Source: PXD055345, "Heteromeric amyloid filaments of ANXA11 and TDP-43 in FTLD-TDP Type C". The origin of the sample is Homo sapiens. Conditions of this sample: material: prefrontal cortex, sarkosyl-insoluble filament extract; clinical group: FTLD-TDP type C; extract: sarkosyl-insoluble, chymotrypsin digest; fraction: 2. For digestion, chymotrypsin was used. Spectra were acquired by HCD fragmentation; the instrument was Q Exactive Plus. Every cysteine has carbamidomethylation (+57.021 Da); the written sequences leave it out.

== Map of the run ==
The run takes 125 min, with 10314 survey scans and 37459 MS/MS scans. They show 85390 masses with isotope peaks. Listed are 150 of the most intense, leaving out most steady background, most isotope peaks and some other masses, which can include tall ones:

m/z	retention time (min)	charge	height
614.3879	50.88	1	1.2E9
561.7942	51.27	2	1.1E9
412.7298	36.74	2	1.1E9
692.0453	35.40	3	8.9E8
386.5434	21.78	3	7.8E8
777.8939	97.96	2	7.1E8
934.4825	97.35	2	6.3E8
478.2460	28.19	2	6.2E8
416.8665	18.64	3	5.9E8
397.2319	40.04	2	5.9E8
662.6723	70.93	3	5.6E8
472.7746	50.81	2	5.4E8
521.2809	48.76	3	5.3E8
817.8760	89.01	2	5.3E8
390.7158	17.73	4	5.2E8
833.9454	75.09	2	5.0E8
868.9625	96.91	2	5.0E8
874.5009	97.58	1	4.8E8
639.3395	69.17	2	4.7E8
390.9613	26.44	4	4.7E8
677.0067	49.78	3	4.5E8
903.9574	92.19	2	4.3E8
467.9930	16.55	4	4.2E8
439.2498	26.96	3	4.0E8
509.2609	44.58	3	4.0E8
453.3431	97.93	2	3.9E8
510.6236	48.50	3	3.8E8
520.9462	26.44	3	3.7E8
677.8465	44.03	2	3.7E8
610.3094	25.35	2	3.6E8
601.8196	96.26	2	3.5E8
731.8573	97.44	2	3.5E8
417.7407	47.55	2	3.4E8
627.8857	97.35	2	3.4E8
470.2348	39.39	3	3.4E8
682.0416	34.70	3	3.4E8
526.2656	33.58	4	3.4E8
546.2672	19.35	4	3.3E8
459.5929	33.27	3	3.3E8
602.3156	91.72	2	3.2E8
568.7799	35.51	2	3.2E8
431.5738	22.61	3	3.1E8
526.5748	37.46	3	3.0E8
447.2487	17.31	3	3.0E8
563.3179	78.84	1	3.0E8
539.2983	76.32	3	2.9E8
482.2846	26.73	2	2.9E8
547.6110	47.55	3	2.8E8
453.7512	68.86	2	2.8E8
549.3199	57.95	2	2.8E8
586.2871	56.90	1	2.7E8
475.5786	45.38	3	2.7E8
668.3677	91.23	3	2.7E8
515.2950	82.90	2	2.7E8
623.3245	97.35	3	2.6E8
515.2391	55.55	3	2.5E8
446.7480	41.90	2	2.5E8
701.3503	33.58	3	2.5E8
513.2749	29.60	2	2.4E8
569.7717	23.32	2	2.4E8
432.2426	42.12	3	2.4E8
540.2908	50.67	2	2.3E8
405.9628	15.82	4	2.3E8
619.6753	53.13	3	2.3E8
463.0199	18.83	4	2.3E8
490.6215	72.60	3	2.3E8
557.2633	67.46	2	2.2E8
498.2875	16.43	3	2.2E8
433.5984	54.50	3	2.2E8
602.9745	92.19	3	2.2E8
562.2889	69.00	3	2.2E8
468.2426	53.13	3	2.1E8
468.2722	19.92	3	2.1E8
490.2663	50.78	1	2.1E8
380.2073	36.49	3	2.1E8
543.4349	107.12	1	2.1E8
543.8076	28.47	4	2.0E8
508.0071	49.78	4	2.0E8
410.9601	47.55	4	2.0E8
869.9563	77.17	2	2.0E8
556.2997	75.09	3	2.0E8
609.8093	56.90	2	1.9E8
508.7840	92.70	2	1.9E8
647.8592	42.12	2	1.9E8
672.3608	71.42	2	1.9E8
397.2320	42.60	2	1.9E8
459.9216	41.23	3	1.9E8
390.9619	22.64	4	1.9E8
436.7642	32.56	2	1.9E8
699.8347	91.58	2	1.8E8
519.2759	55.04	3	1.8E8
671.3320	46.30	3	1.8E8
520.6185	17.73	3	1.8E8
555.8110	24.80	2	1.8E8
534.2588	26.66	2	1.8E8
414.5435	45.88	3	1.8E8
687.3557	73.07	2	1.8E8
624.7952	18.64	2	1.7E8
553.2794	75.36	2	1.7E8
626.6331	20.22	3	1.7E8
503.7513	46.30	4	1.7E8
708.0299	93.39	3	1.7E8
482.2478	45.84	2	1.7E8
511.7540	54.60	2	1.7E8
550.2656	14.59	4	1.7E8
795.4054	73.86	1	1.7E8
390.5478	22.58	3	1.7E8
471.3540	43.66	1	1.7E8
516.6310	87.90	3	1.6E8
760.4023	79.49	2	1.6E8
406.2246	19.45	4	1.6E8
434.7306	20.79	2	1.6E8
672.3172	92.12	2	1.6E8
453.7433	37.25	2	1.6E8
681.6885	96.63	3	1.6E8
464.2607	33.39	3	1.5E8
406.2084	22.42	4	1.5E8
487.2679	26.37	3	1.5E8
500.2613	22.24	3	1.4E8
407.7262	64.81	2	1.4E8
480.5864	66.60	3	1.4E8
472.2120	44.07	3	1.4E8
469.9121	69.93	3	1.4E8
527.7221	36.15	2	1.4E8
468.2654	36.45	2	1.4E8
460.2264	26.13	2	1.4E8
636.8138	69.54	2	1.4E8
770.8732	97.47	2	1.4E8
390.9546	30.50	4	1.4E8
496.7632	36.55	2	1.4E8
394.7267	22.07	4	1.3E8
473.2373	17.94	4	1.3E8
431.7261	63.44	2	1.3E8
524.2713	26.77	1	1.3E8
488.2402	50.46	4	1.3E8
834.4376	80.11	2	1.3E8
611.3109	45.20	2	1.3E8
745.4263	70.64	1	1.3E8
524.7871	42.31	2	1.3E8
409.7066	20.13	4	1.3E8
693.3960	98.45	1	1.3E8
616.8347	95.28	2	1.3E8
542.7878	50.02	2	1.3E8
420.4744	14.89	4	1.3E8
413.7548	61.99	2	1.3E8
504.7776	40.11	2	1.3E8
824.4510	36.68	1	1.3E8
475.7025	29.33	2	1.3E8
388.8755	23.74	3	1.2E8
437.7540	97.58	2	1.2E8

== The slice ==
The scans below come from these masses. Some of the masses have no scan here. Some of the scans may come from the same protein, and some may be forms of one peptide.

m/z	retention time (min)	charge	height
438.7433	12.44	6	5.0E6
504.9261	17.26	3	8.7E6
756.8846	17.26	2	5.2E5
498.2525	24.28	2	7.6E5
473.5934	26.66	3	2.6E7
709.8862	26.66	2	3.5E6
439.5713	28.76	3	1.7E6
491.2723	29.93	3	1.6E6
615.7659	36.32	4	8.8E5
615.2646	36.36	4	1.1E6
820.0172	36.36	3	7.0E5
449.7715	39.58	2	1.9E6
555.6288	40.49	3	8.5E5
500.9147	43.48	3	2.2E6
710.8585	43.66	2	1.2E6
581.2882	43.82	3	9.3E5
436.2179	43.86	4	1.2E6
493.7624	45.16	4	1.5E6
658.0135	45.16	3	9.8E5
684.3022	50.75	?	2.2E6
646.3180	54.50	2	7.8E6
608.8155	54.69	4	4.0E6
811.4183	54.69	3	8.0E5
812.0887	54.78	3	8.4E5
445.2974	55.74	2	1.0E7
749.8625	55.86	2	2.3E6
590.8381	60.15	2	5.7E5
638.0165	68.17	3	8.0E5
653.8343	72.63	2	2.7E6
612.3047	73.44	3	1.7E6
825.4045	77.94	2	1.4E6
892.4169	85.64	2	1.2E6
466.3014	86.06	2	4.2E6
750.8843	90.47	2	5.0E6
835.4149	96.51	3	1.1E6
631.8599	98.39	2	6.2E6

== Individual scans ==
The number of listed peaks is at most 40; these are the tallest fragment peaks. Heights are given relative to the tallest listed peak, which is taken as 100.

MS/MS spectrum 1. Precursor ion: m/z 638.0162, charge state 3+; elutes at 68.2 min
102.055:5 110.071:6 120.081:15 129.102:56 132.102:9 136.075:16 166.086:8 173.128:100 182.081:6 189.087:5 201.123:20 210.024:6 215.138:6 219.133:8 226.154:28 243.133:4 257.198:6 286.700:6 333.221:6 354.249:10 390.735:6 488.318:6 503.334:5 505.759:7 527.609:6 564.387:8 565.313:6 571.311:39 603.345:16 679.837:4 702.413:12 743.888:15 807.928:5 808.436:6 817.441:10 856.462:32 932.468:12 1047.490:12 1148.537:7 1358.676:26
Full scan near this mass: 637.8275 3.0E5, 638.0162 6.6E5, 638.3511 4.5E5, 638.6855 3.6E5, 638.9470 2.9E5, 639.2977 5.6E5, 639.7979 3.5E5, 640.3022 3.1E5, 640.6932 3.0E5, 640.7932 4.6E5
Top candidate: SLPKKPITDDDVDRISL
Posterior probability: 99%
Competing matches: n/a
Matched peaks: y1+ 132.102, y2+ 219.133, y4+ 488.318, y5+ 603.345, y6+ 702.413, y7+ 817.441, y8+ 932.468, y9+ 1047.490, y10+ 1148.537, y12+ 1358.676, y12++ 679.837, y13++ 743.888, y14++ 807.928, y15++ 856.462, y15+++ 571.311, b2+ 201.123, a2+ 173.128, int IT 215.138, int PK 226.154, int KK 257.198, int PKK 354.249, int PKKPI 564.387, y14++ iso1 808.436

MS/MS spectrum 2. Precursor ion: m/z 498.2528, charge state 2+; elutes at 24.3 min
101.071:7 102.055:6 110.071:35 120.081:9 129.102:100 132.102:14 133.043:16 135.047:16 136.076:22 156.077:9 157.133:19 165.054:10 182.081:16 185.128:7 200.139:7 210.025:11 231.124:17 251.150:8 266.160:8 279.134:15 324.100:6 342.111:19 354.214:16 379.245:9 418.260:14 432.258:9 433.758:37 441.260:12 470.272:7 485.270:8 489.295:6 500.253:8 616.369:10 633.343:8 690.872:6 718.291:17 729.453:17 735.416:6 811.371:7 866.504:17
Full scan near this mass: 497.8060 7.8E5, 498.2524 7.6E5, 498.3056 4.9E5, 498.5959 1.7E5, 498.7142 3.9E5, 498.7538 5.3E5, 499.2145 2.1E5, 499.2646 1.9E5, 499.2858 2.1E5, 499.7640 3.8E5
Top candidate: AIKAAAQCY
Posterior probability: 65%
Competing matches: none of these, probability 35%
Matched peaks: y1+ 182.081, y2+ 342.111, y7+ 811.371, b2+ 185.128, y2-H2O+ 324.100, a2+ 157.133, Imm-Q 101.071, Imm-C(cam) 133.043, Imm-Y 136.076

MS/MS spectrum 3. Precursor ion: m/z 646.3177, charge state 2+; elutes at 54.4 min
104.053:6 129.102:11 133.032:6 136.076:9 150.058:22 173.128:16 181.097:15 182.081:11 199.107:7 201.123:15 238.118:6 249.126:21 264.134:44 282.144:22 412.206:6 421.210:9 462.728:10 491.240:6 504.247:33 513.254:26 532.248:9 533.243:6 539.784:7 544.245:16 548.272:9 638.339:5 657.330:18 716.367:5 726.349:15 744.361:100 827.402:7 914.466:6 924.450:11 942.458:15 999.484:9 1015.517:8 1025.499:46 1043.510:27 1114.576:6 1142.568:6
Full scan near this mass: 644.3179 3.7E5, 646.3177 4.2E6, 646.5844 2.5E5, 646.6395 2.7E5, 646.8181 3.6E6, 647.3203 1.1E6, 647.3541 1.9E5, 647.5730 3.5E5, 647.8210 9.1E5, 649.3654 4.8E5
Top candidate: GTRNDLSPTTVM
Posterior probability: 99%
Competing matches: n/a
Matched peaks: y1+ 150.058, y2+ 249.126, y5+ 548.272, b5+ 544.245, b6+ 657.330, b7+ 744.361, b8++ 421.210, b9+ 942.458, b10+ 1043.510, b11+ 1142.568, b7-H2O+ 726.349, b8-H2O++ 412.206, b9-H2O+ 924.450, b9-H2O++ 462.728, b10-H2O+ 1025.499, b10-H2O++ 513.254, a7+ 716.367, a9+ 914.466, a10+ 1015.517, a11+ 1114.576, int LS-CO 173.128, int PT-H2O 181.097, int PT 199.107, int LS 201.123, Imm-M 104.053

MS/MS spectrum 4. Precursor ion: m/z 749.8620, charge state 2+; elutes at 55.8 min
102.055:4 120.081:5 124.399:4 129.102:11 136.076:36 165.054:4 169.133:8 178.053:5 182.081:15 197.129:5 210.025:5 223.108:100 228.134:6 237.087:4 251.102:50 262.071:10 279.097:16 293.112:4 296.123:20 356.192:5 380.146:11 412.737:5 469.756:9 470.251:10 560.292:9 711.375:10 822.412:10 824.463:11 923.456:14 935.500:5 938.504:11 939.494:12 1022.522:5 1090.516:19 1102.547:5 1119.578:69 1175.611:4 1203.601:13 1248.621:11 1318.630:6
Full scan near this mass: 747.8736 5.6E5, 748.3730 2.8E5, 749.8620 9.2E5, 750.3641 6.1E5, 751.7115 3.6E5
Top candidate: SYEPVTRQEINY
Posterior probability: 99%
Competing matches: n/a
Matched peaks: y1+ 182.081, y2+ 296.123, y6+ 822.412, y7+ 923.456, y8+ 1022.522, y9+ 1119.578, y9++ 560.292, y10+ 1248.621, b2+ 251.102, b3+ 380.146, b9+ 1090.516, b10+ 1203.601, y2-NH3+ 279.097, y9-NH3+ 1102.547, a2+ 223.108, a10+ 1175.611, int PV-CO 169.133, int PV 197.129, int IN 228.134, int YE 293.112, int PVTRQE 711.375, Imm-E 102.055, Imm-Y 136.076

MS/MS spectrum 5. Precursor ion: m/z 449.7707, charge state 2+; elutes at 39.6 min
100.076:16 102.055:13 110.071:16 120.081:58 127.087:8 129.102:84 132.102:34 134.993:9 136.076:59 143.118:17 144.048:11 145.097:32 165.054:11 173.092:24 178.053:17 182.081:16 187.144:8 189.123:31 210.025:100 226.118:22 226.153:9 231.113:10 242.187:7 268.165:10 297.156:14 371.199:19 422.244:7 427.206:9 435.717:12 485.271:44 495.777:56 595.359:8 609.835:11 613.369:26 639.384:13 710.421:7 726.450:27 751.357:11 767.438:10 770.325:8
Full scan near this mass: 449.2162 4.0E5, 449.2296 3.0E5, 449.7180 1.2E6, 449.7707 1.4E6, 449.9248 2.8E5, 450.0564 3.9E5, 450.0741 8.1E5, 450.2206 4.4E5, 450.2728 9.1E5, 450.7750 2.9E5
Top candidate: ATLKPQAGL
Posterior probability: 99%
Competing matches: n/a
Matched peaks: y1+ 132.102, y2+ 189.123, y5+ 485.271, y6+ 613.369, y7+ 726.450, b2+ 173.092, b6+ 639.384, b7+ 710.421, b8+ 767.438, b3-H2O+ 268.165, a2+ 145.097, int PQA 297.156

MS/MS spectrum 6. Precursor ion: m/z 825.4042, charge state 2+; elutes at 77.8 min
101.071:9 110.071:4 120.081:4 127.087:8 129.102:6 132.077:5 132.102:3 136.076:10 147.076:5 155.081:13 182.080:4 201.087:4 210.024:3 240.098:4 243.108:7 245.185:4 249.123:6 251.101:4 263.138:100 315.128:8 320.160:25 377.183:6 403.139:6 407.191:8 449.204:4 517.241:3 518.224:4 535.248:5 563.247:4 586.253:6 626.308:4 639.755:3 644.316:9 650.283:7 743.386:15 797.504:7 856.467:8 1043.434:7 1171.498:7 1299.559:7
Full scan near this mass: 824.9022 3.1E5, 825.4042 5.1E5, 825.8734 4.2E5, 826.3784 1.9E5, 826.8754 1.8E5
Top candidate: NQCKLVIEEQSGPF isolated at M+1
Posterior probability: 99%
Competing matches: n/a
Matched peaks: y2+ 263.138, y3+ 320.160, y4+ 407.191, y5+ 535.248, b2+ 243.108, b3+ 403.139, b5+ 644.316, b6+ 743.386, b7+ 856.467, y5-H2O+ 517.241, y5-NH3+ 518.224, b5-H2O+ 626.308, int GP-CO 127.087, int GP 155.081, Imm-Q 101.071, Imm-F 120.081

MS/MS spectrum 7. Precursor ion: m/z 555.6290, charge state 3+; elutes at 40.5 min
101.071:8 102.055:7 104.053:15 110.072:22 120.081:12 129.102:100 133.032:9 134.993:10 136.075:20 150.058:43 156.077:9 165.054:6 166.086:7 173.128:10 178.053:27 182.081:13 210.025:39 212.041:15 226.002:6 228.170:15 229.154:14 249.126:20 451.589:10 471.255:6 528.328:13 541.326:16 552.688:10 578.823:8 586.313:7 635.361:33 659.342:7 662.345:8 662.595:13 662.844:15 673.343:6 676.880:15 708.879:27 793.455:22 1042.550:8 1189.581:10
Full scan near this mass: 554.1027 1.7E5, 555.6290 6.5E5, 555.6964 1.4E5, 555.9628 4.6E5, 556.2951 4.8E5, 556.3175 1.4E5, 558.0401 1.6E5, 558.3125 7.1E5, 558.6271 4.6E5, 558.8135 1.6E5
Top candidate: VKAGDKVKAGDSLM(+15.99)VM
Posterior probability: 90%
Competing matches: n/a
Matched peaks: y1+ 150.058, y2+ 249.126, b2+ 228.170, b5+ 471.255, b12++ 578.823, b13++ 635.361, b14++ 708.879, Imm-M 104.053

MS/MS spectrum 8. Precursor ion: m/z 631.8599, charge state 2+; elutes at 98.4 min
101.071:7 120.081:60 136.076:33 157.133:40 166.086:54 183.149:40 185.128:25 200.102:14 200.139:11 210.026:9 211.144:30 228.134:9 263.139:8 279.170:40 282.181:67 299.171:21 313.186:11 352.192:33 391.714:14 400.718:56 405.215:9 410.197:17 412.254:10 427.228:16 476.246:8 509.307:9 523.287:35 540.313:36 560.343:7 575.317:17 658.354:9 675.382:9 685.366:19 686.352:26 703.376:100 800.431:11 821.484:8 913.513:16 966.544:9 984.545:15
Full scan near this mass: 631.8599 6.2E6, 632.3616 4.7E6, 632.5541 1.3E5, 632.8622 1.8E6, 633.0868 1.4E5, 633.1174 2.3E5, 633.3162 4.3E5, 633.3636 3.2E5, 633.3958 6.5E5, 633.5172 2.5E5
Top candidate: QVAQLYPIAIF
Posterior probability: 99%
Competing matches: n/a
Matched peaks: y1+ 166.086, y2+ 279.170, y5+ 560.343, b2+ 228.134, b3+ 299.171, b4+ 427.228, b5+ 540.313, b6+ 703.376, b7+ 800.431, b8+ 913.513, b9+ 984.545, b5-NH3+ 523.287, b6-H2O+ 685.366, b6-NH3+ 686.352, b9-H2O+ 966.544, a1+ 101.071, a2+ 200.139, a6+ 675.382, int IA-CO 157.133, int PI-CO 183.149, int IA 185.128, int AQ 200.102, int PI 211.144, int PIA 282.181, int AQL 313.186, int QLY 405.215, int VAQL 412.254, int AQLY 476.246, Imm-F 120.081, Imm-Y 136.076

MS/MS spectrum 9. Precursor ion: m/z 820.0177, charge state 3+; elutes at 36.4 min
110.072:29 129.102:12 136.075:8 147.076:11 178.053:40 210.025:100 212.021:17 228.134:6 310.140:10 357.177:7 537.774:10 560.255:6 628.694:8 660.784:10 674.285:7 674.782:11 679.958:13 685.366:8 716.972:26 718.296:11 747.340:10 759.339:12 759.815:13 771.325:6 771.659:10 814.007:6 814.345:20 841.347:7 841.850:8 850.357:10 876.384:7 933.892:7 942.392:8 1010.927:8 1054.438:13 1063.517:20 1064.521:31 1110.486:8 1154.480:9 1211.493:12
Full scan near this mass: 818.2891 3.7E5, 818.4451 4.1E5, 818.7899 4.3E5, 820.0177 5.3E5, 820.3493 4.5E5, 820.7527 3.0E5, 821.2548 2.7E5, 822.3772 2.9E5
Top candidate: RCLTTDEYDGHSTYPSHQYQ
Posterior probability: 99%
Competing matches: n/a
Matched peaks: y1+ 147.076, y2+ 310.140, y6+ 759.339, y9+ 1110.486, b6+ 747.340, b7+ 876.384, b9+ 1154.480, b10+ 1211.493, b11++ 674.782, b12++ 718.296, b14++ 850.357, b16++ 942.392, b17++ 1010.927, b13-H2O++ 759.815, b14-H2O++ 841.347, b14-NH3++ 841.850, b16-NH3++ 933.892, precursor-H2O+++ 814.007, precursor-NH3+++ 814.345, Imm-H 110.072, Imm-Y 136.075

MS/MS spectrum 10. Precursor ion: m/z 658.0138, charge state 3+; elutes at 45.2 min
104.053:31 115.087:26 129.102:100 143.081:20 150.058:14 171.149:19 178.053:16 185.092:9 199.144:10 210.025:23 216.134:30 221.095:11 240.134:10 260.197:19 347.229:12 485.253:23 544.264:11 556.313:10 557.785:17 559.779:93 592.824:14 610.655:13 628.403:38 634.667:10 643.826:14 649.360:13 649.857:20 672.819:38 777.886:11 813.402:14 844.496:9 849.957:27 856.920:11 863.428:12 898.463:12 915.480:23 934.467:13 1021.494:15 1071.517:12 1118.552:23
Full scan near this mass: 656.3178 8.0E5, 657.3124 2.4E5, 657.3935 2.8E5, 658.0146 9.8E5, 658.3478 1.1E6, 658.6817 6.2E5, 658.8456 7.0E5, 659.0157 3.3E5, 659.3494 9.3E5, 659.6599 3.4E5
Top candidate: AAMGNTQRKEAADPLASKL
Posterior probability: 90%
Competing matches: n/a
Matched peaks: y2+ 260.197, y3+ 347.229, y6+ 628.403, y16++ 849.957, y17++ 915.480, y17+++ 610.655, b2+ 143.081, b10++ 544.264, b13++ 672.819, b15++ 777.886, b16++ 813.402, b17++ 856.920, a2+ 115.087, Imm-M 104.053

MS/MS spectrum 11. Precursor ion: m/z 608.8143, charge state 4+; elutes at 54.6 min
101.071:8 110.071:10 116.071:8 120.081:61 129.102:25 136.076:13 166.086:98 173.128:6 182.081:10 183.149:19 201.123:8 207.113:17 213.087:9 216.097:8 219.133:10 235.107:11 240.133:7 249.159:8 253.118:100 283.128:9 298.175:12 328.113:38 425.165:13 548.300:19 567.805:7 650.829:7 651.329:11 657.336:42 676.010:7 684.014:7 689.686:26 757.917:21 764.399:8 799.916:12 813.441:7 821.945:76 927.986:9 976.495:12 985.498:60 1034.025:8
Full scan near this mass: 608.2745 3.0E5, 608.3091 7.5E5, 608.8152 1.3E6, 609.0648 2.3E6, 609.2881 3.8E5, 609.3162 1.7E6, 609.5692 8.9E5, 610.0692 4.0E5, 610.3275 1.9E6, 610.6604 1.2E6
Top candidate: SQKKESEKRNVTVQPDDPISF
Posterior probability: 90%
Competing matches: n/a
Matched peaks: y1+ 166.086, y2+ 253.118, b2+ 216.097, b13++ 757.917, b14++ 821.945, b14+++ 548.300, b16++ 927.986, b17++ 985.498, b17+++ 657.336, b18++ 1034.025, b18+++ 689.686, y2-H2O+ 235.107, y14-NH3++ 799.916, b17-H2O++ 976.495, int VT-CO 173.128, int VT 201.123, int PD 213.087, int PIS 298.175, int PDD 328.113, int PDDP 425.165, Imm-Q 101.071, Imm-F 120.081

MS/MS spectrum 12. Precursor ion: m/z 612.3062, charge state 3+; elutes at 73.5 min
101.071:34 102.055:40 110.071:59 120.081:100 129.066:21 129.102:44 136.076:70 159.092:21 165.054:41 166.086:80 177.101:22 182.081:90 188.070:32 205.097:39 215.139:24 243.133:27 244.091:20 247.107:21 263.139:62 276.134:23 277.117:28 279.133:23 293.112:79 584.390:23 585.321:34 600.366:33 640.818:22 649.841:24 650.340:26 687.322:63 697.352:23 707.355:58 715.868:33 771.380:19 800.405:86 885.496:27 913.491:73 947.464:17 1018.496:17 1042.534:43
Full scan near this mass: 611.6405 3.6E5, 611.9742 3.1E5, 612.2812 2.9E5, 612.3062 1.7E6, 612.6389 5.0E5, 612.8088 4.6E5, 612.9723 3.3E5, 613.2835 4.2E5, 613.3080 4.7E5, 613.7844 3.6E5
Top candidate: ARMKIPETLEEDQQF
Posterior probability: 90%
Competing matches: n/a
Matched peaks: y1+ 166.086, b5+ 600.366, b10++ 585.321, b11++ 649.841, b12++ 707.355, b13++ 771.380, y2-H2O+ 276.134, y2-NH3+ 277.117, Imm-Q 101.071, Imm-E 102.055, Imm-F 120.081, b11++ iso1 650.340

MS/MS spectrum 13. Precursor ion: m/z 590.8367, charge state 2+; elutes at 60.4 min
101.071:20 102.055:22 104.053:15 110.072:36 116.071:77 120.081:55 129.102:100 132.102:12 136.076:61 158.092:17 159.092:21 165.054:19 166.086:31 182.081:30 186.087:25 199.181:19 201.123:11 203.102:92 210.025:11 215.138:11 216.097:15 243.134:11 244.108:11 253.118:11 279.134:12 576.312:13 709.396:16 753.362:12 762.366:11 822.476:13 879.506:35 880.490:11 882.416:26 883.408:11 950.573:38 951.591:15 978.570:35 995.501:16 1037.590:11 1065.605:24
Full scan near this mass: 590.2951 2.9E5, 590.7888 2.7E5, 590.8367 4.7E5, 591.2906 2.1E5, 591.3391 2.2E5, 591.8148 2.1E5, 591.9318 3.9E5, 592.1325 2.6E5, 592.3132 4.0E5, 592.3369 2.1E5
Top candidate: LNREPVLGVSP
Posterior probability: 99%
Competing matches: n/a
Matched peaks: y1+ 116.071, y2+ 203.102, b6+ 709.396, b7+ 822.476, b8+ 879.506, b9+ 978.570, b10+ 1065.605, a9+ 950.573, Imm-E 102.055

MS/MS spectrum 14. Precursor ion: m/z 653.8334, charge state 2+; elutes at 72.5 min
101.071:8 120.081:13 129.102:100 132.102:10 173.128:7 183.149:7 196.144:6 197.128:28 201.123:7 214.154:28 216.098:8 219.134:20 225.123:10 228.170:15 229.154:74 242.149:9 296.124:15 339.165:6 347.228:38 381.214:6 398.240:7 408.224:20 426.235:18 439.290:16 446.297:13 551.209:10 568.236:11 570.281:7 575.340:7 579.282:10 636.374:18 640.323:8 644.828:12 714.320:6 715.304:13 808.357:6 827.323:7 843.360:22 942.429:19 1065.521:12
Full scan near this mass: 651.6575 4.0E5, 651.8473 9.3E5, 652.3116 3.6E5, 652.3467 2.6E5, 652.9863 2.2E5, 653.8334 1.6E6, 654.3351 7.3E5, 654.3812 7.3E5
Top candidate: QLDNNFEVKSL
Posterior probability: 99%
Competing matches: n/a
Matched peaks: y1+ 132.102, y2+ 219.134, y3+ 347.228, y4+ 446.297, y5+ 575.340, y9+ 1065.521, b2+ 242.149, y2-H2O+ 201.123, b2-NH3+ 225.123, b3-H2O+ 339.165, b5-NH3+ 568.236, b6-H2O+ 714.320, b6-NH3+ 715.304, b7-H2O+ 843.360, b8-H2O+ 942.429, b10-H2O++ 579.282, a1+ 101.071, a2+ 214.154, precursor-H2O++ 644.828, int VK 228.170, Imm-F 120.081

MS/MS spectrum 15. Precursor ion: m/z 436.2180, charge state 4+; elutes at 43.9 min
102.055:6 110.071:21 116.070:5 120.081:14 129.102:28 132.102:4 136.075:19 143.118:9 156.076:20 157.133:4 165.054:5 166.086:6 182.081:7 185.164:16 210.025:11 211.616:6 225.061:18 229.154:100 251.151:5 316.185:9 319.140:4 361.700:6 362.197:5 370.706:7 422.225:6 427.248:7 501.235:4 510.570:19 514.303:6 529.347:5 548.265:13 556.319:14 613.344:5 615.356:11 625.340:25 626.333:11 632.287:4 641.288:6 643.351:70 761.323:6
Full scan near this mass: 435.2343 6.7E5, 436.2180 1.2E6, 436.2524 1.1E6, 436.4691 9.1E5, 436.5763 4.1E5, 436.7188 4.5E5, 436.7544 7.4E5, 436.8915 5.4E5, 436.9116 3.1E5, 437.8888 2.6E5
Top candidate: VISREQMEKDIQEH
Posterior probability: 70%
Competing matches: none of these, probability 30%
Matched peaks: y1+ 156.076, y5+ 641.288, y12+++ 510.570, y13+++ 548.265, a2+ 185.164, Imm-E 102.055, Imm-H 110.071

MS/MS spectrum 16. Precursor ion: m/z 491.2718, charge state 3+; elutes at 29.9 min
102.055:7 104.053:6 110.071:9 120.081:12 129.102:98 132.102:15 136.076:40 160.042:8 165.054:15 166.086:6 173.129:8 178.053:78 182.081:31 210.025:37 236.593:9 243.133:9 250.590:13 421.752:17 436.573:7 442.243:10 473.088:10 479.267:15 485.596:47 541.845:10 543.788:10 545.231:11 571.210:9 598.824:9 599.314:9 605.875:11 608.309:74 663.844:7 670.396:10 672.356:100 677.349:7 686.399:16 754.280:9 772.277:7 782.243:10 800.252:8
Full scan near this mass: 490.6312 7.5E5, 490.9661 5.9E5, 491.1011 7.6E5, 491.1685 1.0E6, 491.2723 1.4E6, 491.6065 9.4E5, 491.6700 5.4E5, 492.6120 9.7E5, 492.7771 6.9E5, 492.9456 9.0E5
Top candidate: KKEEDRPPLRGF
Posterior probability: 99%
Competing matches: n/a
Matched peaks: y1+ 166.086, y6+ 686.399, y7++ 421.752, y8++ 479.267, y9++ 543.788, y10++ 608.309, y11++ 672.356, b2++ 129.102, y11-NH3++ 663.844, precursor-NH3+++ 485.596, Imm-E 102.055, Imm-F 120.081

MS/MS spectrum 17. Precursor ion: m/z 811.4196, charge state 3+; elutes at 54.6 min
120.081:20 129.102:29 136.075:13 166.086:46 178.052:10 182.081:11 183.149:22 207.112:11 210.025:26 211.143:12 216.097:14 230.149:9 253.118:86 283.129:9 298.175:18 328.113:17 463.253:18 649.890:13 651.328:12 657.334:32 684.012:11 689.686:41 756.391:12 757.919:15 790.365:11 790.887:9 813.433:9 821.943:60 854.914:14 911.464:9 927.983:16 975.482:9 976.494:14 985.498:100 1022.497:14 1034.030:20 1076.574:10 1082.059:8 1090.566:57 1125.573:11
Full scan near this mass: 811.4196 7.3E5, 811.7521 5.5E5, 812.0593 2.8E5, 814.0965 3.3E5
The same neutral mass as scan 11, in a different charge state and at about the same time. The peaks in common include scan 11's b2+, b13++, b14++, b16++, b17++, b18++, y1+ and y2+.
Top candidate: SQKKESEKRNVTVQPDDPISF
Posterior probability: 90%
Competing matches: n/a
Matched peaks: y1+ 166.086, y2+ 253.118, y4+ 463.253, y7+ 790.365, b2+ 216.097, b13++ 757.919, b14++ 821.943, b16++ 927.983, b17++ 985.498, b18++ 1034.030, b19++ 1090.566, b14-NH3++ 813.433, b17-H2O++ 976.494, b19-NH3++ 1082.059, b20-NH3++ 1125.573, int PI-CO 183.149, int PI 211.143, int PIS 298.175, int PDD 328.113, Imm-F 120.081

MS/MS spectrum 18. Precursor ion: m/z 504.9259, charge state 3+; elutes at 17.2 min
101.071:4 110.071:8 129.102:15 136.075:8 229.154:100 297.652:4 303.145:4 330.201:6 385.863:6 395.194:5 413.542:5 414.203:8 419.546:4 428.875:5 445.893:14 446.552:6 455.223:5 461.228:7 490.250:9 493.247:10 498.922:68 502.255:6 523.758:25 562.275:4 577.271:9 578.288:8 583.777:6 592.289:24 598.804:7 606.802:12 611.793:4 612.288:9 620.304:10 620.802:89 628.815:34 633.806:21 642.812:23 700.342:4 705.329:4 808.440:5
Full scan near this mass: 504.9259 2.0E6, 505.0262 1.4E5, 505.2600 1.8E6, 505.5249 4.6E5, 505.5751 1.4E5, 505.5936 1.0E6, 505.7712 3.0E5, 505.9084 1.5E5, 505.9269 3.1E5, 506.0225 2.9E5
Top candidate: YREGAQANRHTPL
Posterior probability: 90%
Competing matches: n/a
Matched peaks: y2+ 229.154, y3+ 330.201, y7+ 808.440, b5+ 577.271, b6+ 705.329, b9++ 523.758, b10++ 592.289, b11++ 642.812, b2-NH3+ 303.145, b10-NH3++ 583.777, b11-H2O++ 633.806, precursor-H2O+++ 498.922, Imm-Q 101.071, Imm-H 110.071, Imm-Y 136.075

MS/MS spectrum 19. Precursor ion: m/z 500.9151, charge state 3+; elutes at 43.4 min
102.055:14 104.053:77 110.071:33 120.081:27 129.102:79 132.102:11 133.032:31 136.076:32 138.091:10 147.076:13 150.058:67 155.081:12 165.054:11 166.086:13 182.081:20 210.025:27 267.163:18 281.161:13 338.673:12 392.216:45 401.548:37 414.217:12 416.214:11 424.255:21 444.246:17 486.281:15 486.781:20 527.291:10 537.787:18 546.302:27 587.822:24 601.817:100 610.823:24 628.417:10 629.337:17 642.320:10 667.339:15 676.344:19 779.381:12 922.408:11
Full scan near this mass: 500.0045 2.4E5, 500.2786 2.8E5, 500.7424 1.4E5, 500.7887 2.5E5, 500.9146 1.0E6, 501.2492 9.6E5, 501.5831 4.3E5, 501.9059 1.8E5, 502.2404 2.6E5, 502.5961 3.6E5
Top candidate: EAKIHDLREQMM
Posterior probability: 80%
Competing matches: none of these, probability 20%
Matched peaks: y1+ 150.058, y7+ 922.408, b10++ 610.823, b11++ 676.344, y10-NH3++ 642.320, b4-H2O+ 424.255, b5-H2O++ 281.161, b6-H2O++ 338.673, b9-H2O++ 537.787, b10-H2O++ 601.817, b11-H2O++ 667.339, a1+ 102.055, int LREQ 527.291, Imm-M 104.053, Imm-H 110.071

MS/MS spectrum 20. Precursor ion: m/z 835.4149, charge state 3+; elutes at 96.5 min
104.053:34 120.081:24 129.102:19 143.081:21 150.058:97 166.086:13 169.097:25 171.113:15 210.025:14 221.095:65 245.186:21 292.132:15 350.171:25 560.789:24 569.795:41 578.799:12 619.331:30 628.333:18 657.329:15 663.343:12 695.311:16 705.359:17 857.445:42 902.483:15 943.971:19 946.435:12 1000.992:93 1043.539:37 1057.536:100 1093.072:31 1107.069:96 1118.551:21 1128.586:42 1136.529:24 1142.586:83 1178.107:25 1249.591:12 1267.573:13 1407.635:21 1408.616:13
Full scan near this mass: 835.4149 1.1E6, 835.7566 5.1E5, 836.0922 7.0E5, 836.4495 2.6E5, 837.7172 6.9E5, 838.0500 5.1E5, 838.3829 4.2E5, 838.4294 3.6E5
Top candidate: LGTRNDLSPTTVMSEGARNIVAAM
Posterior probability: 90%
Competing matches: n/a
Matched peaks: y1+ 150.058, y2+ 221.095, y3+ 292.132, y9+ 902.483, y11+ 1118.551, y12+ 1249.591, b2+ 171.113, b6+ 657.329, b8+ 857.445, b11++ 578.799, b12++ 628.333, b18++ 943.971, b19++ 1000.992, b20++ 1057.536, b21++ 1107.069, b22++ 1142.586, b23++ 1178.107, b11-H2O++ 569.795, b12-H2O++ 619.331, int AA 143.081, Imm-M 104.053

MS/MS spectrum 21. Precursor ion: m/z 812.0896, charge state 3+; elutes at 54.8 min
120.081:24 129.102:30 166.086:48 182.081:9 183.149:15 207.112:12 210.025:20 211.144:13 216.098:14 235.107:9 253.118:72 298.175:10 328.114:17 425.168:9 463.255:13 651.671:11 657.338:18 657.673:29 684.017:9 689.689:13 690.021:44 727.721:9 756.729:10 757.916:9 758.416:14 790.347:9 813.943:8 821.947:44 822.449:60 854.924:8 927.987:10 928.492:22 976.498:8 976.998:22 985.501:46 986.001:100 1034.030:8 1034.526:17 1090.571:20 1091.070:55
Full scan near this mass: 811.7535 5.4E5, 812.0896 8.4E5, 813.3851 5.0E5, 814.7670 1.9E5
Top candidate: SQKKESEKRNVTVQPDDPISF isolated at M+2
Posterior probability: 90%
Competing matches: n/a
Matched peaks: y1+ 166.086, y2+ 253.118, y4+ 463.255, b2+ 216.098, b13++ 757.916, b14++ 821.947, b16++ 927.987, b17++ 985.501, b18++ 1034.030, b19++ 1090.571, y2-H2O+ 235.107, b17-H2O++ 976.498, int PI-CO 183.149, int PI 211.144, int PIS 298.175, int PDD 328.114, int PDDP 425.168, Imm-F 120.081, b13++ iso1 758.416, b14++ iso1 822.449, b16++ iso1 928.492, b17-H2O++ iso1 976.998, b17++ iso1 986.001, b18++ iso1 1034.526, b19++ iso1 1091.070

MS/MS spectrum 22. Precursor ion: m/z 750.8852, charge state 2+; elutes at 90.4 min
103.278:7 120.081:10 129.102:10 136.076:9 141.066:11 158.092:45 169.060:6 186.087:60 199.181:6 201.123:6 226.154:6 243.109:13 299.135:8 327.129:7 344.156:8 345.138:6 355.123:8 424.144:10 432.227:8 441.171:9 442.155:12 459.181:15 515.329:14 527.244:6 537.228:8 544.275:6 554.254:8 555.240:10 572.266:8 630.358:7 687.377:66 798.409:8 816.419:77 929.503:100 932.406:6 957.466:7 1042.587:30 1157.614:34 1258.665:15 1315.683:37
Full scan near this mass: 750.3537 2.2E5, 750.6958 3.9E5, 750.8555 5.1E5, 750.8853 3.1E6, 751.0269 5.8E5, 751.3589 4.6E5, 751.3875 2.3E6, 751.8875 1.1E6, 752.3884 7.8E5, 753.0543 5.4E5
Top candidate: NAGTDILEGDRLGGL
Posterior probability: 99%
Competing matches: n/a
Matched peaks: y5+ 515.329, y6+ 630.358, y7+ 687.377, y8+ 816.419, y9+ 929.503, y10+ 1042.587, y11+ 1157.614, y12+ 1258.665, y13+ 1315.683, b2+ 186.087, b3+ 243.109, b4+ 344.156, b5+ 459.181, b6+ 572.266, y8-H2O+ 798.409, b2-NH3+ 169.060, b4-NH3+ 327.129, b5-H2O+ 441.171, b5-NH3+ 442.155, b6-H2O+ 554.254, b6-NH3+ 555.240, a2+ 158.092, a6+ 544.275, int AGTD 345.138

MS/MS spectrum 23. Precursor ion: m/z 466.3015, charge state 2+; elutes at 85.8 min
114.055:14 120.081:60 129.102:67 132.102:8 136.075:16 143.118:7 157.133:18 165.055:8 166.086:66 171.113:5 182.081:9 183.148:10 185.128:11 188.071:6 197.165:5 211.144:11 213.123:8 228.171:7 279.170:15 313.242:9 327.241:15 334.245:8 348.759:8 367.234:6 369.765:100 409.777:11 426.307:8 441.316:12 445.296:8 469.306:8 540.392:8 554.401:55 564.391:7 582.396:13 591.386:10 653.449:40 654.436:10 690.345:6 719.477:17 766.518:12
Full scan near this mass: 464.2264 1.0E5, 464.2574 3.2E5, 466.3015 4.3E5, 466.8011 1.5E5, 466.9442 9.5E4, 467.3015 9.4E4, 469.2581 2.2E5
Top candidate: (+42.01)-AVKKIAIF
Posterior probability: 99%
Competing matches: n/a
Matched peaks: y1+ 166.086, y2+ 279.170, y5+ 591.386, y6+ 719.477, y7++ 409.777, b1+ 114.055, b2+ 213.123, b5+ 582.396, b7+ 766.518, b5-H2O+ 564.391, a2+ 185.128, a5+ 554.401, int KIAI 426.307, int KKIA 441.316, Imm-F 120.081

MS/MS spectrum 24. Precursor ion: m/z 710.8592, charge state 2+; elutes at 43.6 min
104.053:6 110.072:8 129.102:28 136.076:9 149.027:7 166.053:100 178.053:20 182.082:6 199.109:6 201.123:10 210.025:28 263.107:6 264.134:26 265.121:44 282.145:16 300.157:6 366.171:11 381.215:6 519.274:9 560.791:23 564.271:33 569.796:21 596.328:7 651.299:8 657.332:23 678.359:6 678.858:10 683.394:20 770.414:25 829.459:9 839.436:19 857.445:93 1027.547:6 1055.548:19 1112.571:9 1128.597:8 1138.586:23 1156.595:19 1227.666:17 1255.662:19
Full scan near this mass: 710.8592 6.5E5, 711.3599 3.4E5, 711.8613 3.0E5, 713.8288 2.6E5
Top candidate: LGTRNDLSPTTVM(+15.99)
Posterior probability: 99%
Competing matches: n/a
Matched peaks: y1+ 166.053, y2+ 265.121, y3+ 366.171, y5+ 564.271, y6+ 651.299, b6+ 657.332, b7+ 770.414, b8+ 857.445, b10+ 1055.548, b11+ 1156.595, b12+ 1255.662, y2-CH4SO+ 201.123, b8-H2O+ 839.436, b10-H2O++ 519.274, b11-H2O+ 1138.586, b11-H2O++ 569.796, a10+ 1027.547, a11+ 1128.597, a12+ 1227.666, precursor-CH4SO++ 678.858, int PT 199.109, int PTT-H2O 282.145, int PTT 300.157, Imm-M 104.053

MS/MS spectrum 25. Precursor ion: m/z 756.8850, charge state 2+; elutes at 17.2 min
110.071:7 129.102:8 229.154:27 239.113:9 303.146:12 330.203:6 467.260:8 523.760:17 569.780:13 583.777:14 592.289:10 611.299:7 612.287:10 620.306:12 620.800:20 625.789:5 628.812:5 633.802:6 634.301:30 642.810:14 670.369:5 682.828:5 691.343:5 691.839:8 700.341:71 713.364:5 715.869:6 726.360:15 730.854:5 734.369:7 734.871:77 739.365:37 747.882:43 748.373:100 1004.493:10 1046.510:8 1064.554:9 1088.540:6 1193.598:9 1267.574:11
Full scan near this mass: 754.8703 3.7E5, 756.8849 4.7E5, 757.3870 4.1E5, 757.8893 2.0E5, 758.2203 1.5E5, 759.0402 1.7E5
Same neutral mass as scan 18, in a different charge state and at about the same time. Recurring here: scan 18's b9++, b10++, b11++, y2+ and y3+.
Top candidate: YREGAQANRHTPL
Posterior probability: 99%
Competing matches: n/a
Matched peaks: y2+ 229.154, y3+ 330.203, y4+ 467.260, y10+ 1064.554, y11+ 1193.598, b9+ 1046.510, b9++ 523.760, b10++ 592.289, b11++ 642.810, b12++ 691.343, b2-NH3+ 303.146, b10-NH3++ 583.777, b11-NH3+ 1267.574, b11-H2O++ 633.802, b11-NH3++ 634.301, b12-NH3++ 682.828, precursor-H2O++ 747.882, precursor-NH3++ 748.373, int HT 239.113, Imm-H 110.071, b12++ iso1 691.839

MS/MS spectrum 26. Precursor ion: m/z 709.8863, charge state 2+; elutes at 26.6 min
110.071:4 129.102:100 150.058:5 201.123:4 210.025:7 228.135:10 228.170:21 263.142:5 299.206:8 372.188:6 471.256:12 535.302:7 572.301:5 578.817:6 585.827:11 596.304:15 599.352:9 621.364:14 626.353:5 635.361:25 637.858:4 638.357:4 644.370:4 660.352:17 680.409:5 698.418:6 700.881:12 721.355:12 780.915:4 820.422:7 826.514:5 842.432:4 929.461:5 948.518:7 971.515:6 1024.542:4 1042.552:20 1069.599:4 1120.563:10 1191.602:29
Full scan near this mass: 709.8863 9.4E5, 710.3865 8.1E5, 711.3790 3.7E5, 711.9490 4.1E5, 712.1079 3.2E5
Relative to scan 7, this peptide measures about 246.11 Da lighter. Shared peaks include that scan's b2+, b5+, b12++, b13++ and y1+.
Top candidate: VKAGDKVKAGDSLM
Posterior probability: 99%
Competing matches: n/a
Matched peaks: y1+ 150.058, y2+ 263.142, y7+ 721.355, y8+ 820.422, y9+ 948.518, y11+ 1120.563, y12+ 1191.602, y12++ 596.304, y13++ 660.352, b2+ 228.170, b3+ 299.206, b5+ 471.256, b6+ 599.352, b7+ 698.418, b8+ 826.514, b11+ 1069.599, b11++ 535.302, b12++ 578.817, b13++ 635.361, b7-H2O+ 680.409, b13-H2O++ 626.353, precursor-H2O++ 700.881, int SL 201.123, int KAGD 372.188

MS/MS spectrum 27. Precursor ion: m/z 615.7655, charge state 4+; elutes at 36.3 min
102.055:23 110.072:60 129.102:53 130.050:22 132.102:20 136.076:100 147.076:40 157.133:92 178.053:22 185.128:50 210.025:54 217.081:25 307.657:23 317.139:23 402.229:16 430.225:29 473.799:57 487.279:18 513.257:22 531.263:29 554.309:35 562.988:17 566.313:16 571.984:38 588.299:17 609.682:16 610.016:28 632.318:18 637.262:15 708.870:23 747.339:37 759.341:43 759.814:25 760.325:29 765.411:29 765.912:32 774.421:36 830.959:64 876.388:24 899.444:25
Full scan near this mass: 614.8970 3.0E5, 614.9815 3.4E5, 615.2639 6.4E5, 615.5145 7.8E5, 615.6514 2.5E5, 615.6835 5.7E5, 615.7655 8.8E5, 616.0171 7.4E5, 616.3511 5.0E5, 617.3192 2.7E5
Top candidate: RCLTTDEYDGHSTYPSHQYQ isolated at M+2
Posterior probability: 90%
Competing matches: n/a
Matched peaks: y1+ 147.076, y6+ 759.341, b2+ 317.139, b3+ 430.225, b5+ 632.318, b6+ 747.339, b7+ 876.388, y1-NH3+ 130.050, b4-H2O+ 513.257, b5-H2O++ 307.657, b13-H2O++ 759.814, a3+ 402.229, Imm-E 102.055, Imm-H 110.072, Imm-Y 136.076

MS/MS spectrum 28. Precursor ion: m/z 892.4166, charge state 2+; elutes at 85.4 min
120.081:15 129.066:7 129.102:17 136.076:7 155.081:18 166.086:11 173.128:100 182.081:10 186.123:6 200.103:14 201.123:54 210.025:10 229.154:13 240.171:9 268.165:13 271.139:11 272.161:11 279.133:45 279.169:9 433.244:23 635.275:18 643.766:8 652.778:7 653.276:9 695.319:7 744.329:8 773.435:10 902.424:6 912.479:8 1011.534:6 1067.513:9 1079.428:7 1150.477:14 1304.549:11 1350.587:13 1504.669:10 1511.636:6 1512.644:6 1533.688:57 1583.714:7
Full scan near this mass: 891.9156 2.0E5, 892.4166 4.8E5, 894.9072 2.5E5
Top candidate: SIAGGTDNPHIGDDPGIF isolated at M+1
Posterior probability: 90%
Competing matches: n/a
Matched peaks: y1+ 166.086, y2+ 279.169, y4+ 433.244, y10+ 1067.513, b2+ 201.123, b3+ 272.161, b14+ 1350.587, b16+ 1504.669, b16-NH3++ 744.329, a2+ 173.128, int AG 129.066, int PG 155.081, int PGI 268.165, int PHIGDD 635.275, Imm-F 120.081

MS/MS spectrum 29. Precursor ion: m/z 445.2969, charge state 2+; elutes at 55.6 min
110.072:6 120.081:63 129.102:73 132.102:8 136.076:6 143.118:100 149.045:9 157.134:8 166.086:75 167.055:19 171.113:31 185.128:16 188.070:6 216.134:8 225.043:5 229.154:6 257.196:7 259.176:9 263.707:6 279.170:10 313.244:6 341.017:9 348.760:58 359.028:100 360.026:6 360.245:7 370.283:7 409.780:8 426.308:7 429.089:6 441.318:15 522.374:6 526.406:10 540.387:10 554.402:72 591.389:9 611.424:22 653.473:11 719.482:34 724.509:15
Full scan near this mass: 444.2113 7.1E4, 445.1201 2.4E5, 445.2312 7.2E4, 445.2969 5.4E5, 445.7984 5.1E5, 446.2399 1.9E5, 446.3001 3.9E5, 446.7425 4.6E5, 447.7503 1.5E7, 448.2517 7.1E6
Relative to scan 23, this peptide measures about 42.01 Da lighter. Recurring here: scan 23's y1+, y2+, y5+, y6+ and y7++. Shifted by that mass: that scan's b2+ to 171.113, b5+ to 540.387, b7+ to 724.509.
Top candidate: AVKKIAIF
Posterior probability: 99%
Competing matches: n/a
Matched peaks: y1+ 166.086, y2+ 279.170, y5+ 591.389, y6+ 719.482, y6++ 360.245, y7++ 409.780, b2+ 171.113, b5+ 540.387, b6+ 611.424, b7+ 724.509, b5-H2O+ 522.374, a2+ 143.118, int IA-CO 157.134, int IA 185.128, int KK 257.196, int KKI 370.283, int KIAI 426.308, int KKIA 441.318, Imm-F 120.081

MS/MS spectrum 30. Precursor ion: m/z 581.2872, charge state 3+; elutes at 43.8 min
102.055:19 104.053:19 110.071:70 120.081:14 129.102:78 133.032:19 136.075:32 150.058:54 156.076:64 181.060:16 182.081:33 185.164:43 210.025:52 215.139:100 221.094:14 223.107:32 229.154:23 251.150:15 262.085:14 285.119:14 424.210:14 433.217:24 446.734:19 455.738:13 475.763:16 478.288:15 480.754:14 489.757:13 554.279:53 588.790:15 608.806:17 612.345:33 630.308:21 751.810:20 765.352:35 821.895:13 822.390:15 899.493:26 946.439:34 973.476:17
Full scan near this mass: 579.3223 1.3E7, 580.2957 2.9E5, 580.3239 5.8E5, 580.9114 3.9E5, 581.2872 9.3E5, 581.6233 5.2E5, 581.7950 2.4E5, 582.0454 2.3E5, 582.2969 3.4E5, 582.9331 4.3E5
Top candidate: VISREQMEKDIQEH
Posterior probability: 90%
Competing matches: n/a
Matched peaks: y1+ 156.076, y2+ 285.119, y12++ 765.352, y13++ 821.895, b8+ 973.476, b10++ 608.806, a2+ 185.164, Imm-E 102.055, Imm-M 104.053, Imm-H 110.071, y13++ iso1 822.390

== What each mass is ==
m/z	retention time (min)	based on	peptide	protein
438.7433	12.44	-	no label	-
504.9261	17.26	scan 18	YREGAQANRHTPL	MCCC1
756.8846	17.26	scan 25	YREGAQANRHTPL	MCCC1
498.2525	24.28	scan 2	AIKAAAQCY (uncertain)	COPB1, if the peptide is right
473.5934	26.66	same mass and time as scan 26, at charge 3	VKAGDKVKAGDSLM	MCCC1
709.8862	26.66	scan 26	VKAGDKVKAGDSLM	MCCC1
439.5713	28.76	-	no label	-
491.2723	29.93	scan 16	KKEEDRPPLRGF	COPB1
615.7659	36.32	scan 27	RCLTTDEYDGHSTYPSHQYQ isolated at M+2	BLVRB
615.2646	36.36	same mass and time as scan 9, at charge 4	RCLTTDEYDGHSTYPSHQYQ	BLVRB
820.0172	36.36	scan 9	RCLTTDEYDGHSTYPSHQYQ	BLVRB
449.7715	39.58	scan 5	ATLKPQAGL	PRPF19
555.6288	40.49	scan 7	VKAGDKVKAGDSLM(+15.99)VM	MCCC1
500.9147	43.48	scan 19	EAKIHDLREQMM (uncertain)	DLG2 (or a close relative), if the peptide is right
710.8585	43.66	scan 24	LGTRNDLSPTTVM(+15.99)	BLVRB
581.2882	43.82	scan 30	VISREQMEKDIQEH	DLG2
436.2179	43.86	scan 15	VISREQMEKDIQEH (uncertain)	DLG2, if the peptide is right
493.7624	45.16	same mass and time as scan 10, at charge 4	AAMGNTQRKEAADPLASKL	COPB1
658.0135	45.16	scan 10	AAMGNTQRKEAADPLASKL	COPB1
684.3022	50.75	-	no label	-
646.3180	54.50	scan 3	GTRNDLSPTTVM	BLVRB
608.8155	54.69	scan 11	SQKKESEKRNVTVQPDDPISF	COPB1
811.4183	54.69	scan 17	SQKKESEKRNVTVQPDDPISF	COPB1
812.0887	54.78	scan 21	SQKKESEKRNVTVQPDDPISF isolated at M+2	COPB1
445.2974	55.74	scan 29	AVKKIAIF	BLVRB
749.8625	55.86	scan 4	SYEPVTRQEINY	DLG2
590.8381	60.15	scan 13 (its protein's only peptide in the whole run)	LNREPVLGVSP	GABRA2 (rests on one peptide)
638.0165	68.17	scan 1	SLPKKPITDDDVDRISL	COPB1
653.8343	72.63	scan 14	QLDNNFEVKSL	PRPF19
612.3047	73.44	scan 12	ARMKIPETLEEDQQF	SEC63
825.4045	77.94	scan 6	NQCKLVIEEQSGPF isolated at M+1	DLG2
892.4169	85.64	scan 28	SIAGGTDNPHIGDDPGIF isolated at M+1	DLG2
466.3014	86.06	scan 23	(+42.01)-AVKKIAIF	BLVRB
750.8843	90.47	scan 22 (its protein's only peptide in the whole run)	NAGTDILEGDRLGGL	HDAC11 (rests on one peptide)
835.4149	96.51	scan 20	LGTRNDLSPTTVMSEGARNIVAAM	BLVRB
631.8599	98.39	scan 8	QVAQLYPIAIF	DLG2

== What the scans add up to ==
- Scans 1, 10, 11, 16, 17 and 21: 4 peptides of Coatomer subunit beta (COPB1, P53618). These scans cover residues 534-545, 599-615, 653-673 and 695-713 of its 953 residues. Scan 2 may belong here too.
- Scans 3, 9, 20, 23, 24, 27 and 29: 5 peptides of Flavin reductase (NADPH) (BLVRB, P30043). These scans cover residues 2-9, 75-98 and 187-206 of its 206 residues.
- Scans 4, 6, 8, 28 and 30: 5 peptides of Disks large homolog 2 (DLG2, Q15700). These scans cover residues 111-128, 668-679, 729-742, 785-795 and 848-861 of its 870 residues. Scans 15 and 19 may belong here too.
- Scans 5 and 14: 2 peptides of Pre-mRNA-processing factor 19 (PRPF19, Q9UMS4). These scans cover residues 132-140 and 431-441 of its 504 residues.
- Scans 7, 18, 25 and 26: 3 peptides of Methylcrotonoyl-CoA carboxylase subunit alpha, mitochondrial (MCCC1, Q96RQ3). These scans cover residues 662-677 and 699-711 of its 725 residues.